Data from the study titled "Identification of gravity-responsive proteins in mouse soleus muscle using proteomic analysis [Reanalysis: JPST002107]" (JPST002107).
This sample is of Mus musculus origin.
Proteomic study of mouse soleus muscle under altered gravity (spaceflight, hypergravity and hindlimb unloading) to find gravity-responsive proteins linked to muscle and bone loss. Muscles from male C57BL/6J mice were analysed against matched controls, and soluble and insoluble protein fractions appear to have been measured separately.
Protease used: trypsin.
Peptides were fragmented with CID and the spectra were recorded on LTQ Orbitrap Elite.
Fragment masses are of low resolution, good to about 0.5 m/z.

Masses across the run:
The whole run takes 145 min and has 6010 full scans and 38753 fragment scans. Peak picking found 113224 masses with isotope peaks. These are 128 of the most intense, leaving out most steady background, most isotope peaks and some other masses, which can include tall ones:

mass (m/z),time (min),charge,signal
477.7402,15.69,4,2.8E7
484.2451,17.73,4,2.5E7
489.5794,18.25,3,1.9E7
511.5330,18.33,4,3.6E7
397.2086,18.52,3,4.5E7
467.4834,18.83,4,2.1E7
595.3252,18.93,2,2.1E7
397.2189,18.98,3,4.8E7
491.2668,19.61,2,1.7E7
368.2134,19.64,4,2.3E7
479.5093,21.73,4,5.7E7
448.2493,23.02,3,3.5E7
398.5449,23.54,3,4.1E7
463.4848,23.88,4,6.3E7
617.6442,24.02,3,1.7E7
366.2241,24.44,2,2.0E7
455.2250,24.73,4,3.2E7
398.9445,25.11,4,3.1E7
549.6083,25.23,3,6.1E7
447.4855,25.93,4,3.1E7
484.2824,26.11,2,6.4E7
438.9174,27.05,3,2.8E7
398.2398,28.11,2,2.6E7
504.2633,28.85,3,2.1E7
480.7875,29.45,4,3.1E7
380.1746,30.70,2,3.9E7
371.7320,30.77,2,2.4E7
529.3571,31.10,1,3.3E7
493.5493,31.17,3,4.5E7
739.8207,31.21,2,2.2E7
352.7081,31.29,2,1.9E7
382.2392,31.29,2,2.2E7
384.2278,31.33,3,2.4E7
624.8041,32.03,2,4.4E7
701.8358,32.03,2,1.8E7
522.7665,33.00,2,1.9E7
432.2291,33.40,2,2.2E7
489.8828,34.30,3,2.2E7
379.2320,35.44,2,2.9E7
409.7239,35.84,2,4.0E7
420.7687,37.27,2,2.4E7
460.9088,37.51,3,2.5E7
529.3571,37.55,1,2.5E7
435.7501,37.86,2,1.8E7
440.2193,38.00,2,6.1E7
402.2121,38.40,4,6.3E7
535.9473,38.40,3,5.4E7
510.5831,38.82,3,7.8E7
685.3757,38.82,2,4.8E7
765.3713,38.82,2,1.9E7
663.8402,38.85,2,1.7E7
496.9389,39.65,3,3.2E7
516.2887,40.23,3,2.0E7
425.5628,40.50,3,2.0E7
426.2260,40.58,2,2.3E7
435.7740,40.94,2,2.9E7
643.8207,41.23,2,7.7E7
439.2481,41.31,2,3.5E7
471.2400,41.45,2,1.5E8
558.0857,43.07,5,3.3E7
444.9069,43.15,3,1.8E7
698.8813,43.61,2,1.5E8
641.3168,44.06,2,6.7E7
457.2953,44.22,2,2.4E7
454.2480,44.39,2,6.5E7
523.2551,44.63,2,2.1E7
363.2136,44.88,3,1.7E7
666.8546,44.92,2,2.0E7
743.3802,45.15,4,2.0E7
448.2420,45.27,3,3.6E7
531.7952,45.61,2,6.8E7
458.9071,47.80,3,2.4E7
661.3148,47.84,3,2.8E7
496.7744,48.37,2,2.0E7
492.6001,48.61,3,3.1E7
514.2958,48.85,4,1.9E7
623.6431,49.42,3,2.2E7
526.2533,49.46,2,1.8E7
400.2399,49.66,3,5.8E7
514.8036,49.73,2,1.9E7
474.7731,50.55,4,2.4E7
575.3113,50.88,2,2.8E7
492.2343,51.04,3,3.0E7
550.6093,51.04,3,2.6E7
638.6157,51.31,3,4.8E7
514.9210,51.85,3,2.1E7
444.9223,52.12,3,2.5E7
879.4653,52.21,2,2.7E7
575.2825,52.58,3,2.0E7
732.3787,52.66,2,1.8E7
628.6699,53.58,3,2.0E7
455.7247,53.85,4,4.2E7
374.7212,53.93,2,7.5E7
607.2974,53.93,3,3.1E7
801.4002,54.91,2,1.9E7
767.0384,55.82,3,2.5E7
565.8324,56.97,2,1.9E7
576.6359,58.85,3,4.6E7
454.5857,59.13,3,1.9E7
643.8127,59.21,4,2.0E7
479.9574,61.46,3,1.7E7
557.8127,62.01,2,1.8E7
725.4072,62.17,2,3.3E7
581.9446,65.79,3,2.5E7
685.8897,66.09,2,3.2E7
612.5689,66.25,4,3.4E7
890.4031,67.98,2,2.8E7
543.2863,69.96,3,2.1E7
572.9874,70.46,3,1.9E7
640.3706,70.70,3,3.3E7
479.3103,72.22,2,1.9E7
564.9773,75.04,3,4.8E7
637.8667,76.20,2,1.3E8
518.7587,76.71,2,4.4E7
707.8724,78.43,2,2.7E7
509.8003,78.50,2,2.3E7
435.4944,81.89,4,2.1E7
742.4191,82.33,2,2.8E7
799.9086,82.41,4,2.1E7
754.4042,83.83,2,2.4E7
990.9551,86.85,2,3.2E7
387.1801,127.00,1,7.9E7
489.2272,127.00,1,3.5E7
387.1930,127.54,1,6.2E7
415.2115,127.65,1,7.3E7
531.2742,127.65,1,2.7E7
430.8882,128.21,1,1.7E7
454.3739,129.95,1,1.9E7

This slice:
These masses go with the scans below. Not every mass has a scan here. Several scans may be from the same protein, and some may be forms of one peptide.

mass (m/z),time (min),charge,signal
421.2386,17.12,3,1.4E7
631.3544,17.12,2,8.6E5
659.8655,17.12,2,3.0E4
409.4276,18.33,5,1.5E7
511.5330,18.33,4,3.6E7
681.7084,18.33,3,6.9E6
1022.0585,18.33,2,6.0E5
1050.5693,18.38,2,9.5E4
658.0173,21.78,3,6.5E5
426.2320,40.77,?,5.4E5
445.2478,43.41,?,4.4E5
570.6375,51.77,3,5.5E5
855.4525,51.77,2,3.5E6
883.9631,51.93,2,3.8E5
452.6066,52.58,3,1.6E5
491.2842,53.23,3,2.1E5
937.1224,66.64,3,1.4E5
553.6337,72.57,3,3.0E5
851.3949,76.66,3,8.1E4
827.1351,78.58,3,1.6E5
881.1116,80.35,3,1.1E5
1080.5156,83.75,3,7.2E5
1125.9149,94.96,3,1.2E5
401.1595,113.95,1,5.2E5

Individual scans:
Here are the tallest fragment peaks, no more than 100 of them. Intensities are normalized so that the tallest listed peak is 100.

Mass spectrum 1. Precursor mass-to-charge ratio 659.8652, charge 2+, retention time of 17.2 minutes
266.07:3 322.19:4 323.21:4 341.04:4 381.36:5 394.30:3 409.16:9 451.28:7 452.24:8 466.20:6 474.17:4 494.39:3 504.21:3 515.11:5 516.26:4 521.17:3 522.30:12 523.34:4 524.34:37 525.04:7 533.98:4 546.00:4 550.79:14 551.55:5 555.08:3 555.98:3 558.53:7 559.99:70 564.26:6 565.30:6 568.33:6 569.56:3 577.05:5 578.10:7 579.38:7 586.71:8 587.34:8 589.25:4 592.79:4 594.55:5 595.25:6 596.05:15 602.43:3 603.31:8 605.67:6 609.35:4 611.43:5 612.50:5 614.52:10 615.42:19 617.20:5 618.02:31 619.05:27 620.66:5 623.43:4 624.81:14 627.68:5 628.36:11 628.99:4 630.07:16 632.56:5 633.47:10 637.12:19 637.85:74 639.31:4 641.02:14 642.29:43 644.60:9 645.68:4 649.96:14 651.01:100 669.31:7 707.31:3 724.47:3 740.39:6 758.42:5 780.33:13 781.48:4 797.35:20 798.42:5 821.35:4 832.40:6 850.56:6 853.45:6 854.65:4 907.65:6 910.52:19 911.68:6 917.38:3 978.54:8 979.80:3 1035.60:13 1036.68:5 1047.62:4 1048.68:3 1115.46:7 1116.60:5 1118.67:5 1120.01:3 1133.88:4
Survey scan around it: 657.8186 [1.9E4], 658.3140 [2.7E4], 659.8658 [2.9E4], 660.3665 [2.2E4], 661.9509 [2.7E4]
ID: no peptide assigned

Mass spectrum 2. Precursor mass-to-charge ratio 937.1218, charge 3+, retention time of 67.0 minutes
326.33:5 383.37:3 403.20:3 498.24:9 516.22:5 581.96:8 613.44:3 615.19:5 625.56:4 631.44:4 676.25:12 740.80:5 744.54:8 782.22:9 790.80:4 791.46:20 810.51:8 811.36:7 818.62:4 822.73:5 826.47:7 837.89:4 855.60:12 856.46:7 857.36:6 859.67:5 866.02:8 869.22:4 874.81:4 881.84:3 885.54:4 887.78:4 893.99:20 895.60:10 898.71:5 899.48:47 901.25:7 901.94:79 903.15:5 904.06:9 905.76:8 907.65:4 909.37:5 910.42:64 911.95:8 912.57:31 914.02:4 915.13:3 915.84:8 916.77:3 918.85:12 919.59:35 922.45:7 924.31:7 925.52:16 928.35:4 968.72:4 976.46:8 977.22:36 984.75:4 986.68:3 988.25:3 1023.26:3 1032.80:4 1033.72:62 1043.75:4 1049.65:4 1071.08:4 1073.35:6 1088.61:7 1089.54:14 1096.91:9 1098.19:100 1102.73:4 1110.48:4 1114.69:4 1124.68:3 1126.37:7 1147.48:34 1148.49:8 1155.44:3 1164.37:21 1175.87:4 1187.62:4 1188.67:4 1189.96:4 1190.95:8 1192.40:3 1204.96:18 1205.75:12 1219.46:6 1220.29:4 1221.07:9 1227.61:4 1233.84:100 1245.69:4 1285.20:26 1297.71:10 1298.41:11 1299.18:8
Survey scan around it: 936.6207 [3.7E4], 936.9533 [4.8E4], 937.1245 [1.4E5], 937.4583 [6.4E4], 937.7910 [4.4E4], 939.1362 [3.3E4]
ID: none found

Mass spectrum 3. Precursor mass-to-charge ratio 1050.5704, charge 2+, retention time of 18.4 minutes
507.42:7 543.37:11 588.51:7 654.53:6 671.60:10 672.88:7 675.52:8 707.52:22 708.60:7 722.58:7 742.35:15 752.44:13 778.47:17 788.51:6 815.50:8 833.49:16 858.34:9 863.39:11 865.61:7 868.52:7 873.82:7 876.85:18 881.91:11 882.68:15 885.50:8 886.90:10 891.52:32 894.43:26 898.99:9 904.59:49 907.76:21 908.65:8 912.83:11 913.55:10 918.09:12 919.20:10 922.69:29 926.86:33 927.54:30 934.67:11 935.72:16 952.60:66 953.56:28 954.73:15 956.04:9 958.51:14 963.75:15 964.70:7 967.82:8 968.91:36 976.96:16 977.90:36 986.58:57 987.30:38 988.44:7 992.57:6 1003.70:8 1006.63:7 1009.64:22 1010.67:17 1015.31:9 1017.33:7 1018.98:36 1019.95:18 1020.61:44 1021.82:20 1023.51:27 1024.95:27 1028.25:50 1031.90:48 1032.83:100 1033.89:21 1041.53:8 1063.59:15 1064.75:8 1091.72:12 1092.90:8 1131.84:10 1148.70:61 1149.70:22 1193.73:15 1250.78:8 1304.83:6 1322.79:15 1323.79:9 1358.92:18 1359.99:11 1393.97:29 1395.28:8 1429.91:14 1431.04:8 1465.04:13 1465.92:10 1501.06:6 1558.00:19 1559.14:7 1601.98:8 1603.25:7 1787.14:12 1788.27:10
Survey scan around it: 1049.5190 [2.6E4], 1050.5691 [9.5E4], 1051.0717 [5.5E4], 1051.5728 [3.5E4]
ID: KK[Carbamidomethyl]GQHAAEIQPLAQSHATK [uncertain]; KKGQH[Carbamidomethyl]AAEIQPLAQSHATK [outside chance]; K[Carbamidomethyl]KGQHAAEIQPLAQSHATK [outside chance]
From: Myoglobin (Mb, P04247), if the peptide is right
Assigned peaks for the first candidate:
ion	m/z
y5	543.37
y7	742.35
y9	952.60
y11	1193.73
y12	1322.79
y15	1601.98
y16++	865.61
y17	1787.14
y18++	986.58
b6	707.52
b7	778.47
b9	1020.61
b10	1148.70
b12	1358.92
b13	1429.91
b14	1558.00
b16++	891.52
y6-NH3	654.53
y10-NH3	1063.59
y11-H2O++	588.51
y12-H2O	1304.83
b9-NH3	1003.70
a9	992.57
b18++ or y18-H2O++	977.90
b6 isotope	708.60
y9 isotope	953.56
y10-NH3 isotope	1064.75
b10 isotope	1149.70
y12 isotope	1323.79
b12 isotope	1359.99
b13 isotope	1431.04
b14 isotope	1559.14
y17 isotope	1788.27

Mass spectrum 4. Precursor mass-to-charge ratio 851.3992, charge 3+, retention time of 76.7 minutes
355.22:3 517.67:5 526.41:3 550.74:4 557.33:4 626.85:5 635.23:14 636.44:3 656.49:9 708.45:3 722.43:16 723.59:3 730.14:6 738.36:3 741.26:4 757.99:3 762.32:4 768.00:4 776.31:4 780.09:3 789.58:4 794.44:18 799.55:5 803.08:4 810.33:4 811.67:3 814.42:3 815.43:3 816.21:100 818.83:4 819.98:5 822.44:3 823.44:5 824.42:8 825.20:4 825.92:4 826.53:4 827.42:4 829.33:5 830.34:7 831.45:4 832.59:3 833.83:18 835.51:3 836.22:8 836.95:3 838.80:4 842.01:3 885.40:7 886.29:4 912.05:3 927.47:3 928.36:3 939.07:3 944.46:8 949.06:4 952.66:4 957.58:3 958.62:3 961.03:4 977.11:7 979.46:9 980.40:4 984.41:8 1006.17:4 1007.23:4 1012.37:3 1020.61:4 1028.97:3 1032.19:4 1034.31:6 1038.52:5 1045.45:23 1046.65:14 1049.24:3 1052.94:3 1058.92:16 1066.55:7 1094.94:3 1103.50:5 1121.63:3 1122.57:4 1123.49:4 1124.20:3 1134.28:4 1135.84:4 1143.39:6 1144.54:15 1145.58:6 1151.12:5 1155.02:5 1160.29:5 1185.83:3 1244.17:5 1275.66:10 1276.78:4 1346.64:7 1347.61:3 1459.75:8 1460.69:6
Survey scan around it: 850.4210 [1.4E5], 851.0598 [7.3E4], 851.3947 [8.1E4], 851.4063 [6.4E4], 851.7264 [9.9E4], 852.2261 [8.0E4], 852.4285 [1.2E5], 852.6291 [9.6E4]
ID: unidentified

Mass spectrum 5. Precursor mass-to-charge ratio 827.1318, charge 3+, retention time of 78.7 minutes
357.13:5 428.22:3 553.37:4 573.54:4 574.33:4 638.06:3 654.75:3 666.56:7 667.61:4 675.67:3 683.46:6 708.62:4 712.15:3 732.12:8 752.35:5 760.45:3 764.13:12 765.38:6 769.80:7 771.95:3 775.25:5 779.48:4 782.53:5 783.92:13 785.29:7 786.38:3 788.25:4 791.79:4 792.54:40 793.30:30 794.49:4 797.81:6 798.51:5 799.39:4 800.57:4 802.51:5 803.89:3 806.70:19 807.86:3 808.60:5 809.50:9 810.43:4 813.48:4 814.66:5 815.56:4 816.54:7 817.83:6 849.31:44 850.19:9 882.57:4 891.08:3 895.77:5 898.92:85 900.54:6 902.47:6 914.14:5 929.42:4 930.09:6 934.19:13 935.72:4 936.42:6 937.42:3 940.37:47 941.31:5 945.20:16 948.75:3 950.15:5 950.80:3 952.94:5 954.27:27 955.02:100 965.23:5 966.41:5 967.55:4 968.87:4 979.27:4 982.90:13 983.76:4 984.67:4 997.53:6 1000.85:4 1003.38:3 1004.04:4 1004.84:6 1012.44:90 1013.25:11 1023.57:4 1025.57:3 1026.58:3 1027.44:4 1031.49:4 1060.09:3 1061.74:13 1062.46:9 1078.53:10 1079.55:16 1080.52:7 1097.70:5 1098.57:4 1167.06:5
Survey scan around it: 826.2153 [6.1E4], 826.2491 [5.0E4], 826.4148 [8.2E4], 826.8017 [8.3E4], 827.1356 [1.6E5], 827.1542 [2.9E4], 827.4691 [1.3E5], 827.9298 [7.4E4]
ID: VGEAVNLVIPFQGKPRPELTWK with an M+1 precursor [favoured]; VGEAVN[Deamidated]LVIPFQGKPRPELTWK [outside chance]; VGEAVNLVIPFQ[Deamidated]GKPRPELTWK [outside chance]
From: Myosin-binding protein C, slow-type (Mybpc1, A0A571BEN1)
Assigned peaks for the first candidate:
ion	m/z
y13++	792.54
y14++	849.31
y15++	898.92
y16++	955.02
y17++	1012.44
y18++	1061.74
b4	357.13
b7	683.46
b8	782.53
y13-NH3++ or y13-H2O++	783.92

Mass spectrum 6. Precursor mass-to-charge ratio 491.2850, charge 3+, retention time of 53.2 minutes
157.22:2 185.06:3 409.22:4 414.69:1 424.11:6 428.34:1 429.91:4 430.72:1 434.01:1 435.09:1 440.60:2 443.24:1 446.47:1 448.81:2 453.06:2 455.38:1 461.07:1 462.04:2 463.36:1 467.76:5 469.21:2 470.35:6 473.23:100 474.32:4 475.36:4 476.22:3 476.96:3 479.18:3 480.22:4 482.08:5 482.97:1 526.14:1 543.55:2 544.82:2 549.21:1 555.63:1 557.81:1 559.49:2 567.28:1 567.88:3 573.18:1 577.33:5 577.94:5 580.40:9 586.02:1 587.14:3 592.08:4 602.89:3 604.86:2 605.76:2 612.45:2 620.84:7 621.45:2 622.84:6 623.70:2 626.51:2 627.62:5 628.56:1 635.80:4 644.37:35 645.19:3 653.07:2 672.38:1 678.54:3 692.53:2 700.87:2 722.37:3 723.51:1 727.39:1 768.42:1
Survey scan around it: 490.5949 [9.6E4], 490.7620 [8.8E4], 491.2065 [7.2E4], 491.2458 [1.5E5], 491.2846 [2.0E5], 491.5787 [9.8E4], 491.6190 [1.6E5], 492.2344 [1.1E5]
ID: unidentified

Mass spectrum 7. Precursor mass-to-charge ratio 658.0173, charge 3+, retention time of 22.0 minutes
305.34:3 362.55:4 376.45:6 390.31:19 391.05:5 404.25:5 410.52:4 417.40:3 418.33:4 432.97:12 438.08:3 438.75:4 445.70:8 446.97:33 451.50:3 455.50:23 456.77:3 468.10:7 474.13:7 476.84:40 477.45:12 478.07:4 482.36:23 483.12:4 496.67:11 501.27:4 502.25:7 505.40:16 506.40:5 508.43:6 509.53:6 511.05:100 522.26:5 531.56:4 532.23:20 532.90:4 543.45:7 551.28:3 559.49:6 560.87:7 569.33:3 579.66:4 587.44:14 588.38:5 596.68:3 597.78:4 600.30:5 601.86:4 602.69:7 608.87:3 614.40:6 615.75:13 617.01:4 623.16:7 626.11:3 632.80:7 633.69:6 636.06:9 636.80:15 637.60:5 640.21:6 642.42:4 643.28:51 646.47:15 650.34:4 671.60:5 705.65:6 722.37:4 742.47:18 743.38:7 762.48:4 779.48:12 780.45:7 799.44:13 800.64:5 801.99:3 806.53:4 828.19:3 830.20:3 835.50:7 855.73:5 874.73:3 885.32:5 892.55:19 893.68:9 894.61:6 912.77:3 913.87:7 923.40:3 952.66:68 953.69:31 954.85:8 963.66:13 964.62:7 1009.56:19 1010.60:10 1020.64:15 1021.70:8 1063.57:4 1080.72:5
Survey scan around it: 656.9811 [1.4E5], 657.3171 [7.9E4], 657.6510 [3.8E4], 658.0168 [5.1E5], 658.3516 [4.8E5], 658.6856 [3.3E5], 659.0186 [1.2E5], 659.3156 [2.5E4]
ID: [Carbamidomethyl]-KGQHAAEIQPLAQSHATK [uncertain]; K[Carbamidomethyl]GQHAAEIQPLAQSHATK [outside chance]; KGQH[Carbamidomethyl]AAEIQPLAQSHATK [outside chance]
From: Myoglobin (Mb, P04247), if the peptide is right
Assigned peaks for the first candidate:
ion	m/z
y5	543.45
y7	742.47
y9	952.66
y9++	476.84
y10	1080.72
b4	508.43
b6	650.34
b7	779.48
b7++	390.31
b8	892.55
b8++	446.97
b9	1020.64
b9++	511.05
b11++	615.75
b7-NH3	762.48
y7 isotope	743.38
b7 isotope	780.45
b8 isotope	893.68
y9 isotope	953.69
b9 isotope	1021.70

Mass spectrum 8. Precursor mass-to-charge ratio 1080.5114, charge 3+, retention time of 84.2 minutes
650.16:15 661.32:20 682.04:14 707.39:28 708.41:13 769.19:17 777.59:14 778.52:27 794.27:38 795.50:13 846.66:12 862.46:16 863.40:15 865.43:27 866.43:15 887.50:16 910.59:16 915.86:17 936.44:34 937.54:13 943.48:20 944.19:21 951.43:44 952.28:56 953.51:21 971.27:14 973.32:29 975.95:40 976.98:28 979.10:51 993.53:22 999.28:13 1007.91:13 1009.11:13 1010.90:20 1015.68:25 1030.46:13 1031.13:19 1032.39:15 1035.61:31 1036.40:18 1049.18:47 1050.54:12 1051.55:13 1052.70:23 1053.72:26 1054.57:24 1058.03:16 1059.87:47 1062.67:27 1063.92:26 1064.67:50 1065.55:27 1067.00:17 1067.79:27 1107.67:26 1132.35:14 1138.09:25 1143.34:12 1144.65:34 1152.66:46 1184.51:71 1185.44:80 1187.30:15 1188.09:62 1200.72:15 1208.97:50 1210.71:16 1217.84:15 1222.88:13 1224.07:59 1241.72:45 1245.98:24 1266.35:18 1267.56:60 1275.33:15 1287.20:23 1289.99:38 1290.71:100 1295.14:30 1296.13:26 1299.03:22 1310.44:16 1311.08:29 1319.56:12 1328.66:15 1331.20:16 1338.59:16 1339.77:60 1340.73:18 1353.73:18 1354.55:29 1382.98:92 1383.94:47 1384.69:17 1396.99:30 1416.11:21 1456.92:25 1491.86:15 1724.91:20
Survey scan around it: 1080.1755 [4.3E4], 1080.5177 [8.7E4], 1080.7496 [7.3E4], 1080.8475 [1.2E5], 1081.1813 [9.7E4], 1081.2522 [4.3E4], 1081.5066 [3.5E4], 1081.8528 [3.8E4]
ID: FC[Carbamidomethyl]QEFQHYPAMGGVAPQ[Deamidated]ALAVAASGPGSSFR [uncertain]; FC[Carbamidomethyl]QEFQHYPAMGGVAPQALAVAASGPGSSFR with an M+1 precursor [outside chance]
From: Pregnancy zone protein (Pzp, Q61838), if the peptide is right
Assigned peaks for the first candidate:
ion	m/z
y6	650.16
y7	707.39
y9	865.43
y10	936.44
y11	1035.61
y14	1290.71
y23++	1050.54
y24++	1132.35
y25++	1200.72
b15++	862.46
b18++	1010.90
b19++	1067.79
b21++	1152.66
b22++	1188.09
b23++	1224.07
b24++	1267.56
b28++	1416.11
y8 or y17++	794.27
y7 isotope	708.41
y9 isotope	866.43
y10 isotope	937.54

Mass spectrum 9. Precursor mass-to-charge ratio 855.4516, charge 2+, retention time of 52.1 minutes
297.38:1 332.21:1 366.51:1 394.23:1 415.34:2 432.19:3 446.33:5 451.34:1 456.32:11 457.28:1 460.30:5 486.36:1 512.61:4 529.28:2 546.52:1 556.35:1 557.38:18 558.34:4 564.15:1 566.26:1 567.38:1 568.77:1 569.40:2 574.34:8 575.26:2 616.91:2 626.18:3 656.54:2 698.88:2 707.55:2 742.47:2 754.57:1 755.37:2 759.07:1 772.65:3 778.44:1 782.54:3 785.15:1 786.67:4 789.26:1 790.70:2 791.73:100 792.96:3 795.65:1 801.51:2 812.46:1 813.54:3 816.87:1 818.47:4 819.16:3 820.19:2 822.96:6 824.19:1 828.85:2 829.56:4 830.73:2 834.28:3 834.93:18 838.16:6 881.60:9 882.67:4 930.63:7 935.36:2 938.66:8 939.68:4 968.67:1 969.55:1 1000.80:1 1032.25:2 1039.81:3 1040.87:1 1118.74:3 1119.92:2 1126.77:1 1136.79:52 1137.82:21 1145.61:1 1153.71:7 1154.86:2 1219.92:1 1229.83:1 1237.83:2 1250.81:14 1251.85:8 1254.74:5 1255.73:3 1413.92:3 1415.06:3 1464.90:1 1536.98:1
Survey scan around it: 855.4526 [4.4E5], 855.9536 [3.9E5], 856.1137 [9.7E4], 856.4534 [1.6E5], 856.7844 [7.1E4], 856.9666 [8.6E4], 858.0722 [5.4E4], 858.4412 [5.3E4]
ID: GAPAYNPTGPQVTPLAR [secure]
From: LIM domain-binding protein 3 (Ldb3, Q9JKS4)
Assigned peaks:
ion	m/z
y4	456.32
y8	881.60
y9	938.66
y10	1039.81
y11	1136.79
y12	1250.81
y12++	626.18
y13	1413.92
y13++	707.55
y15++	791.73
b5	460.30
b6	574.34
b9	829.56
b12	1153.71
b13	1254.74
y11-H2O	1118.74
y15-H2O++	782.54
b6-NH3 or y5	557.38
y4 isotope	457.28
b6 isotope	575.26
b9 isotope	830.73
y8 isotope	882.67
y9 isotope	939.68
y10 isotope	1040.87
y11-H2O isotope	1119.92
y11 isotope	1137.82
b12 isotope	1154.86
y12 isotope	1251.85
b13 isotope	1255.73
y13 isotope	1415.06

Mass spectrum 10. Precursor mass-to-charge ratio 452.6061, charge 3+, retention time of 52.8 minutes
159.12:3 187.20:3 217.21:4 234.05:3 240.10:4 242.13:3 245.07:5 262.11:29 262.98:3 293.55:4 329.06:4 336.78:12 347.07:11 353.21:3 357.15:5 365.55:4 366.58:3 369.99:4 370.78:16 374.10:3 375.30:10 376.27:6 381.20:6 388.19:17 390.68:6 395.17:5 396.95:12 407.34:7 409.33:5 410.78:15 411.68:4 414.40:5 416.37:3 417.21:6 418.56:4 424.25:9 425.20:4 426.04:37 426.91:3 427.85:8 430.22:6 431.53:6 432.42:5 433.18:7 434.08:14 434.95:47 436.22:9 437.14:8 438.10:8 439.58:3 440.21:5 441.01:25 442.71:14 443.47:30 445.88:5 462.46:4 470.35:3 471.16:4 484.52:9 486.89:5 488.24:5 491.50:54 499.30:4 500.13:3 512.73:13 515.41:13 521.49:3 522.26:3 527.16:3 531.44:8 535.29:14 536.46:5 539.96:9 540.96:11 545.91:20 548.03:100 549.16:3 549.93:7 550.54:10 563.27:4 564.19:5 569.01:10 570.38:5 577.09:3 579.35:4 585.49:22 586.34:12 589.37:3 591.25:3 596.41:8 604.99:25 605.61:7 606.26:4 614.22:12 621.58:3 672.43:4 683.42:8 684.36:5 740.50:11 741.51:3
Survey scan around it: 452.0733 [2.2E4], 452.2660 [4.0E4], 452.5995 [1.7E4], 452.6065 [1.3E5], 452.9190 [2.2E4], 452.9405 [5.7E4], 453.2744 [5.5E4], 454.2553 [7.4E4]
ID: FNIIQPGPIKTK [secure]
From: 2,4-dienoyl-CoA reductase [(3E)-enoyl-CoA-producing], mitochondrial (Decr1, Q9CQ62)
Assigned peaks:
ion	m/z
y7	740.50
y7++	370.78
y8++	434.95
y9++	491.50
y10++	548.03
y11++	604.99
b2	262.11
b3	375.30
b4	488.24
b10-H2O++	545.91
y7 isotope	741.51

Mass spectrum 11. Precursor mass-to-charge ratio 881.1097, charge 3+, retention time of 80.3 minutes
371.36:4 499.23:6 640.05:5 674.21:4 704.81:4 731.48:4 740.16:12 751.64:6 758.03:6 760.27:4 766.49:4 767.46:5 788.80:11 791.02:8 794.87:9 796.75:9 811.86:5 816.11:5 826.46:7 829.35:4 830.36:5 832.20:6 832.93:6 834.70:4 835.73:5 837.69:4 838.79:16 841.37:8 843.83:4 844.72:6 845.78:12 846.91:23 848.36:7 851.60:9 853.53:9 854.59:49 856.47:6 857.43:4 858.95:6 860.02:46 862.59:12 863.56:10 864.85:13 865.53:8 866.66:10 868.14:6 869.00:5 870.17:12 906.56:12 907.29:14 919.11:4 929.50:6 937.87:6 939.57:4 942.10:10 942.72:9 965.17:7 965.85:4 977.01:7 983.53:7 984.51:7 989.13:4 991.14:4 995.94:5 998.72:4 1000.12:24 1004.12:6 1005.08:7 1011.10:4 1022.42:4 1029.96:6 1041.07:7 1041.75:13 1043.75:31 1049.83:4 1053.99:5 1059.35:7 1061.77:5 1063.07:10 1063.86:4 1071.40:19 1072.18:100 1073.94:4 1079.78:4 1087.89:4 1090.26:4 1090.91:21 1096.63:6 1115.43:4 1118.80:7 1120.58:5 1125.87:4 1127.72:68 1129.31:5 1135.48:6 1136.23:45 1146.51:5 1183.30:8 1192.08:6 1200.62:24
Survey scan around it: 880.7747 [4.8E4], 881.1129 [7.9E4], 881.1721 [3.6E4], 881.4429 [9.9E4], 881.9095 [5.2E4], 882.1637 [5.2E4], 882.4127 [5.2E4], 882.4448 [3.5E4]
ID: AGLEQGSDAGYLAESQK[Carboxymethyl]FGELALTK [outside chance]
From: Trifunctional enzyme subunit alpha, mitochondrial (Hadha, Q8BMS1), if the peptide is right
Assigned peaks:
ion	m/z
y14++	796.75
y16++	907.29
y17++	942.72
y18++	1000.12
y19++	1043.75
y20++	1072.18
y21++	1136.23
y22++	1200.62
y23+++	838.79
b5	499.23
b9	829.35
y20-H2O++	1063.07
y13++ or b8-H2O	740.16

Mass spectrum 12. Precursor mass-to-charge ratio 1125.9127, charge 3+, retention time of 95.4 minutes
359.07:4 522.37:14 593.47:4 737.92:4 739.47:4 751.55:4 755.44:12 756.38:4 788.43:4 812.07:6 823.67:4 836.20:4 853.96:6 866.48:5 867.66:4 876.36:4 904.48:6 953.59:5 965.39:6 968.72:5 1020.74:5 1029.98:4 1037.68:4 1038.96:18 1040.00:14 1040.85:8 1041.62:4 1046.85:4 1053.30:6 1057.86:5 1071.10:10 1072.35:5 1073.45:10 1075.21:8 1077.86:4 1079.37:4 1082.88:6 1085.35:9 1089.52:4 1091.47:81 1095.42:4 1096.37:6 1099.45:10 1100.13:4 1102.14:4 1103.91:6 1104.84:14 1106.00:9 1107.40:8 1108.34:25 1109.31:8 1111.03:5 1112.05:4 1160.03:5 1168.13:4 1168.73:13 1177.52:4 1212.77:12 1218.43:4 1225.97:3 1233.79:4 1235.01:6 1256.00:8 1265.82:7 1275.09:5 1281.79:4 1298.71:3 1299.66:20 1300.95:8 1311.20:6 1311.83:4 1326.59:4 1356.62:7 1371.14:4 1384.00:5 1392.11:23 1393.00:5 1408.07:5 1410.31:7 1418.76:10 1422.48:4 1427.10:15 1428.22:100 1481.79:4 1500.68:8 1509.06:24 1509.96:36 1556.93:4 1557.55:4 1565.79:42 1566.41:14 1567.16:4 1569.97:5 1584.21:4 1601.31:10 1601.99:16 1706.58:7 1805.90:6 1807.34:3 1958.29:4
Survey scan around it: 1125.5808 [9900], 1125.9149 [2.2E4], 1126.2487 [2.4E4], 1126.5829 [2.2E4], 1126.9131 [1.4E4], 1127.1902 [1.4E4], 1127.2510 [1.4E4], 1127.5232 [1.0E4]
ID: AALSAGK[Carboxymethyl]VPPETIDSVIVGNVMQSSSDAAYLAR [favoured]
From: 3-ketoacyl-CoA thiolase, mitochondrial (Acaa2, Q8BWT1), if the peptide is right
Assigned peaks:
ion	m/z
y4	522.37
y5	593.47
y8	866.48
y9	953.59
y12	1299.66
y15	1569.97
y28++	1481.79
b21++	1038.96
b22++	1104.84
b25++	1256.00
b28++	1392.11
b31++	1565.79
b32++	1601.31
b29-H2O++	1418.76
y11 or b23++	1168.73
b30++ or y29-NH3++	1509.06

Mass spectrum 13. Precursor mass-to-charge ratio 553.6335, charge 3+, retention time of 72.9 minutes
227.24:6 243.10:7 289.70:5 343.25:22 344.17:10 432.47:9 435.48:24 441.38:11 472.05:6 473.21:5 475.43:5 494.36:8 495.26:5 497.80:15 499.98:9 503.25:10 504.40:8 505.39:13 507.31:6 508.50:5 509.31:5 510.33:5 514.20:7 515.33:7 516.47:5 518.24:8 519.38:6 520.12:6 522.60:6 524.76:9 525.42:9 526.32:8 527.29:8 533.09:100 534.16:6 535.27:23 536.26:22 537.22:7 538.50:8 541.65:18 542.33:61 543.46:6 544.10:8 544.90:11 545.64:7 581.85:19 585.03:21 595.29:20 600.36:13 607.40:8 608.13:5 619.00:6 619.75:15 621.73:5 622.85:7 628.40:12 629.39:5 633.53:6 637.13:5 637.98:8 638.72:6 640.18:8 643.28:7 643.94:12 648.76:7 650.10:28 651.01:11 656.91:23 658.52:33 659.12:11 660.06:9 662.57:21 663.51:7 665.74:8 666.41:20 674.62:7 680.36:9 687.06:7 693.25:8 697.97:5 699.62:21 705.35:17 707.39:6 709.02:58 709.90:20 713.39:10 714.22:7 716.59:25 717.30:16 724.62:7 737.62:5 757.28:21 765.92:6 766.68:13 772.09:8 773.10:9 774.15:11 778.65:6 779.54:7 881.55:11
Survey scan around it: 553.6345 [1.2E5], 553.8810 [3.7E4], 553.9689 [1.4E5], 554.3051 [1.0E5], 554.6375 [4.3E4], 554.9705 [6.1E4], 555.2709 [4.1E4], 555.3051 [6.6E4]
ID: [Carbamidomethyl]-ANTFVAELKGLDPAR [favoured]
From: Malate dehydrogenase, mitochondrial (Mdh2, P08249), if the peptide is right
Assigned peaks:
ion	m/z
y3	343.25
y6	628.40
y8++	435.48
y9++	499.98
y10++	535.27
y11++	585.03
y12++	658.52
y13++	709.02
y14++	765.92
b2	243.10
b10++	544.90
y6 isotope	629.39

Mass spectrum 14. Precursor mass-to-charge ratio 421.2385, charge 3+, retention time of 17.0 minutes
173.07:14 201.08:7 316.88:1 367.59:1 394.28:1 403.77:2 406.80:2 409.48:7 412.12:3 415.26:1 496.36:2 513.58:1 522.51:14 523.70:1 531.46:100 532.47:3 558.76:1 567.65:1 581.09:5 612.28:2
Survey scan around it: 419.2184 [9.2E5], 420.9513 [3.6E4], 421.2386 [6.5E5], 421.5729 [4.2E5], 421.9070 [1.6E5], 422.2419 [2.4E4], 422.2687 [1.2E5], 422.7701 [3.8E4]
ID: TVAHIQTVQHK [secure]
From: Long-chain specific acyl-CoA dehydrogenase, mitochondrial (Acadl, P51174)
Assigned peaks:
ion	m/z
y3	412.12
y5	612.28
y9++	531.46
y10++	581.09
b2	201.08
a2	173.07
y9-H2O++ or b5	522.51

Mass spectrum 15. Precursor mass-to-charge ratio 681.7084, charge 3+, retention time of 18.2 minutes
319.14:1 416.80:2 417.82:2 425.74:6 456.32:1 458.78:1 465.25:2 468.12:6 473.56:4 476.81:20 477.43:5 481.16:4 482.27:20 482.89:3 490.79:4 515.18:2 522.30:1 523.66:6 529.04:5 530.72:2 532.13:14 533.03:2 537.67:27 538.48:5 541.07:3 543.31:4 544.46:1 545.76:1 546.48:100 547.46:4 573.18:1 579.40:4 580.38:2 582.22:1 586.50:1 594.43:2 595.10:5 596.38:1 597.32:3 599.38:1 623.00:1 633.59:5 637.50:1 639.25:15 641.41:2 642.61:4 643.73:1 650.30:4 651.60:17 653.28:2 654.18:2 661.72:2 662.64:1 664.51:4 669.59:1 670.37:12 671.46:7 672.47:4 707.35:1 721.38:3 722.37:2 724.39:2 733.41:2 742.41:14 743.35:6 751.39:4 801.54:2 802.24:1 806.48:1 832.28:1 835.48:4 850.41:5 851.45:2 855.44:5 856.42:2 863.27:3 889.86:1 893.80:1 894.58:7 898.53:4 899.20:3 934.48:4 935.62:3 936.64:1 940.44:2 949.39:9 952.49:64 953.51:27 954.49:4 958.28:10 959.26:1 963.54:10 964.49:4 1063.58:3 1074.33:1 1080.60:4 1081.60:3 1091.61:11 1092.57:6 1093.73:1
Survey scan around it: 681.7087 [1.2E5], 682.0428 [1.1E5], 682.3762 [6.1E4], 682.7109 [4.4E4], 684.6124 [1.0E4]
ID: KKGQHAAEIQPLAQSHATK [secure]
From: Myoglobin (Mb, P04247)
Assigned peaks:
ion	m/z
y5	543.31
y7	742.41
y8	855.44
y9	952.49
y9++	476.81
y10	1080.60
y11++	597.32
y18++	958.28
y18+++	639.25
b5	579.40
b6	650.30
b7	721.38
b8	850.41
b8++	425.74
b9	963.54
b9++	482.27
b10	1091.61
b10++	546.48
b12++	651.60
b17++	898.53
b10-H2O++ or b10-NH3++	537.67
y5 isotope	544.46
b5 isotope	580.38
b7 isotope	722.37
y7 isotope	743.35
b8 isotope	851.45
y9 isotope	953.51
b9 isotope	964.49
y10 isotope	1081.60
b10 isotope	1092.57

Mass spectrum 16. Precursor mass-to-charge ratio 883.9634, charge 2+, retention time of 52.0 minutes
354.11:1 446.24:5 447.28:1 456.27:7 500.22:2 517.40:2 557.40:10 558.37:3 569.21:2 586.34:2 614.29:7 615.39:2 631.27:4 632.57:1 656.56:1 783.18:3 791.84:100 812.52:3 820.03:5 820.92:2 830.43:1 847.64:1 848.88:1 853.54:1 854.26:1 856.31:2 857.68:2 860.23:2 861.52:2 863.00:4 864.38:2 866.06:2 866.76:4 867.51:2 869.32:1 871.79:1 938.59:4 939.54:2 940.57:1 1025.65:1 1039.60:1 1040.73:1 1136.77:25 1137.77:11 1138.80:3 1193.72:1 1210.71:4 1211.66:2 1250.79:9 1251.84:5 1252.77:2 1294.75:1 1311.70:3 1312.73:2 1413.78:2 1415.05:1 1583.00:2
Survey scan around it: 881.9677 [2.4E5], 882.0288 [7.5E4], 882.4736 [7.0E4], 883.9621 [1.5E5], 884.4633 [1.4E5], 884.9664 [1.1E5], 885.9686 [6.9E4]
Compared with scan 9, the neutral mass is about 57.02 Da heavier. Shared peaks include that scan's y4, y9, y11, y12 and y15++. Shifted by that mass: that scan's b5 to 517.40, b6 to 631.27, b12 to 1210.71, b13 to 1311.70.
ID: [Carbamidomethyl]-GAPAYNPTGPQVTPLAR [uncertain]
From: LIM domain-binding protein 3 (Ldb3, Q9JKS4), if the peptide is right
Assigned peaks:
ion	m/z
y4	456.27
y5	557.40
y9	938.59
y11	1136.77
y11++	569.21
y12	1250.79
y15++	791.84
b5	517.40
b6	631.27
b12	1210.71
b13	1311.70
b6-NH3	614.29
b8-NH3	812.52
y5 isotope	558.37
b6-NH3 isotope	615.39
y9 isotope	939.54
y11 isotope	1137.77
b12 isotope	1211.66
y12 isotope	1251.84
b13 isotope	1312.73

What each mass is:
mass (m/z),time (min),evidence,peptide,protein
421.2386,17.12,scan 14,TVAHIQTVQHK,Acadl
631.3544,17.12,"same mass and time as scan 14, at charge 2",TVAHIQTVQHK,Acadl
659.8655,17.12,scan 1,unassigned,-
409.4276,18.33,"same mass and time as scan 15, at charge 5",KKGQHAAEIQPLAQSHATK,Mb
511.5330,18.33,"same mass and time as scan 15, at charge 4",KKGQHAAEIQPLAQSHATK,Mb
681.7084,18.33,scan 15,KKGQHAAEIQPLAQSHATK,Mb
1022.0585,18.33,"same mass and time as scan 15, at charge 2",KKGQHAAEIQPLAQSHATK,Mb
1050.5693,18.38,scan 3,KK[Carbamidomethyl]GQHAAEIQPLAQSHATK (uncertain),"Mb, if the peptide is right"
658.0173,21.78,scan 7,[Carbamidomethyl]-KGQHAAEIQPLAQSHATK (only a guess),"Mb, if the peptide is right"
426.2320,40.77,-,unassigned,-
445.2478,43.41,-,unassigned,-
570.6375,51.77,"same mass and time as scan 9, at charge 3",GAPAYNPTGPQVTPLAR,Ldb3
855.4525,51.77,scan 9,GAPAYNPTGPQVTPLAR,Ldb3
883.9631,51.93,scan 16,[Carbamidomethyl]-GAPAYNPTGPQVTPLAR (uncertain),"Ldb3, if the peptide is right"
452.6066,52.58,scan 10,FNIIQPGPIKTK,Decr1
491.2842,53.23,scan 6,unassigned,-
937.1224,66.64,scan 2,unassigned,-
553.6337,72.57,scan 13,[Carbamidomethyl]-ANTFVAELKGLDPAR (uncertain),"Mdh2, if the peptide is right"
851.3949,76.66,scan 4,unassigned,-
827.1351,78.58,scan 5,VGEAVNLVIPFQGKPRPELTWK with an M+1 precursor (modification uncertain),Mybpc1
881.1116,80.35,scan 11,AGLEQGSDAGYLAESQK[Carboxymethyl]FGELALTK (only a guess),"Hadha, if the peptide is right"
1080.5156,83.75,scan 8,FC[Carbamidomethyl]QEFQHYPAMGGVAPQ[Deamidated]ALAVAASGPGSSFR (uncertain),"Pzp, if the peptide is right"
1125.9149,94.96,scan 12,AALSAGK[Carboxymethyl]VPPETIDSVIVGNVMQSSSDAAYLAR (uncertain),"Acaa2, if the peptide is right"
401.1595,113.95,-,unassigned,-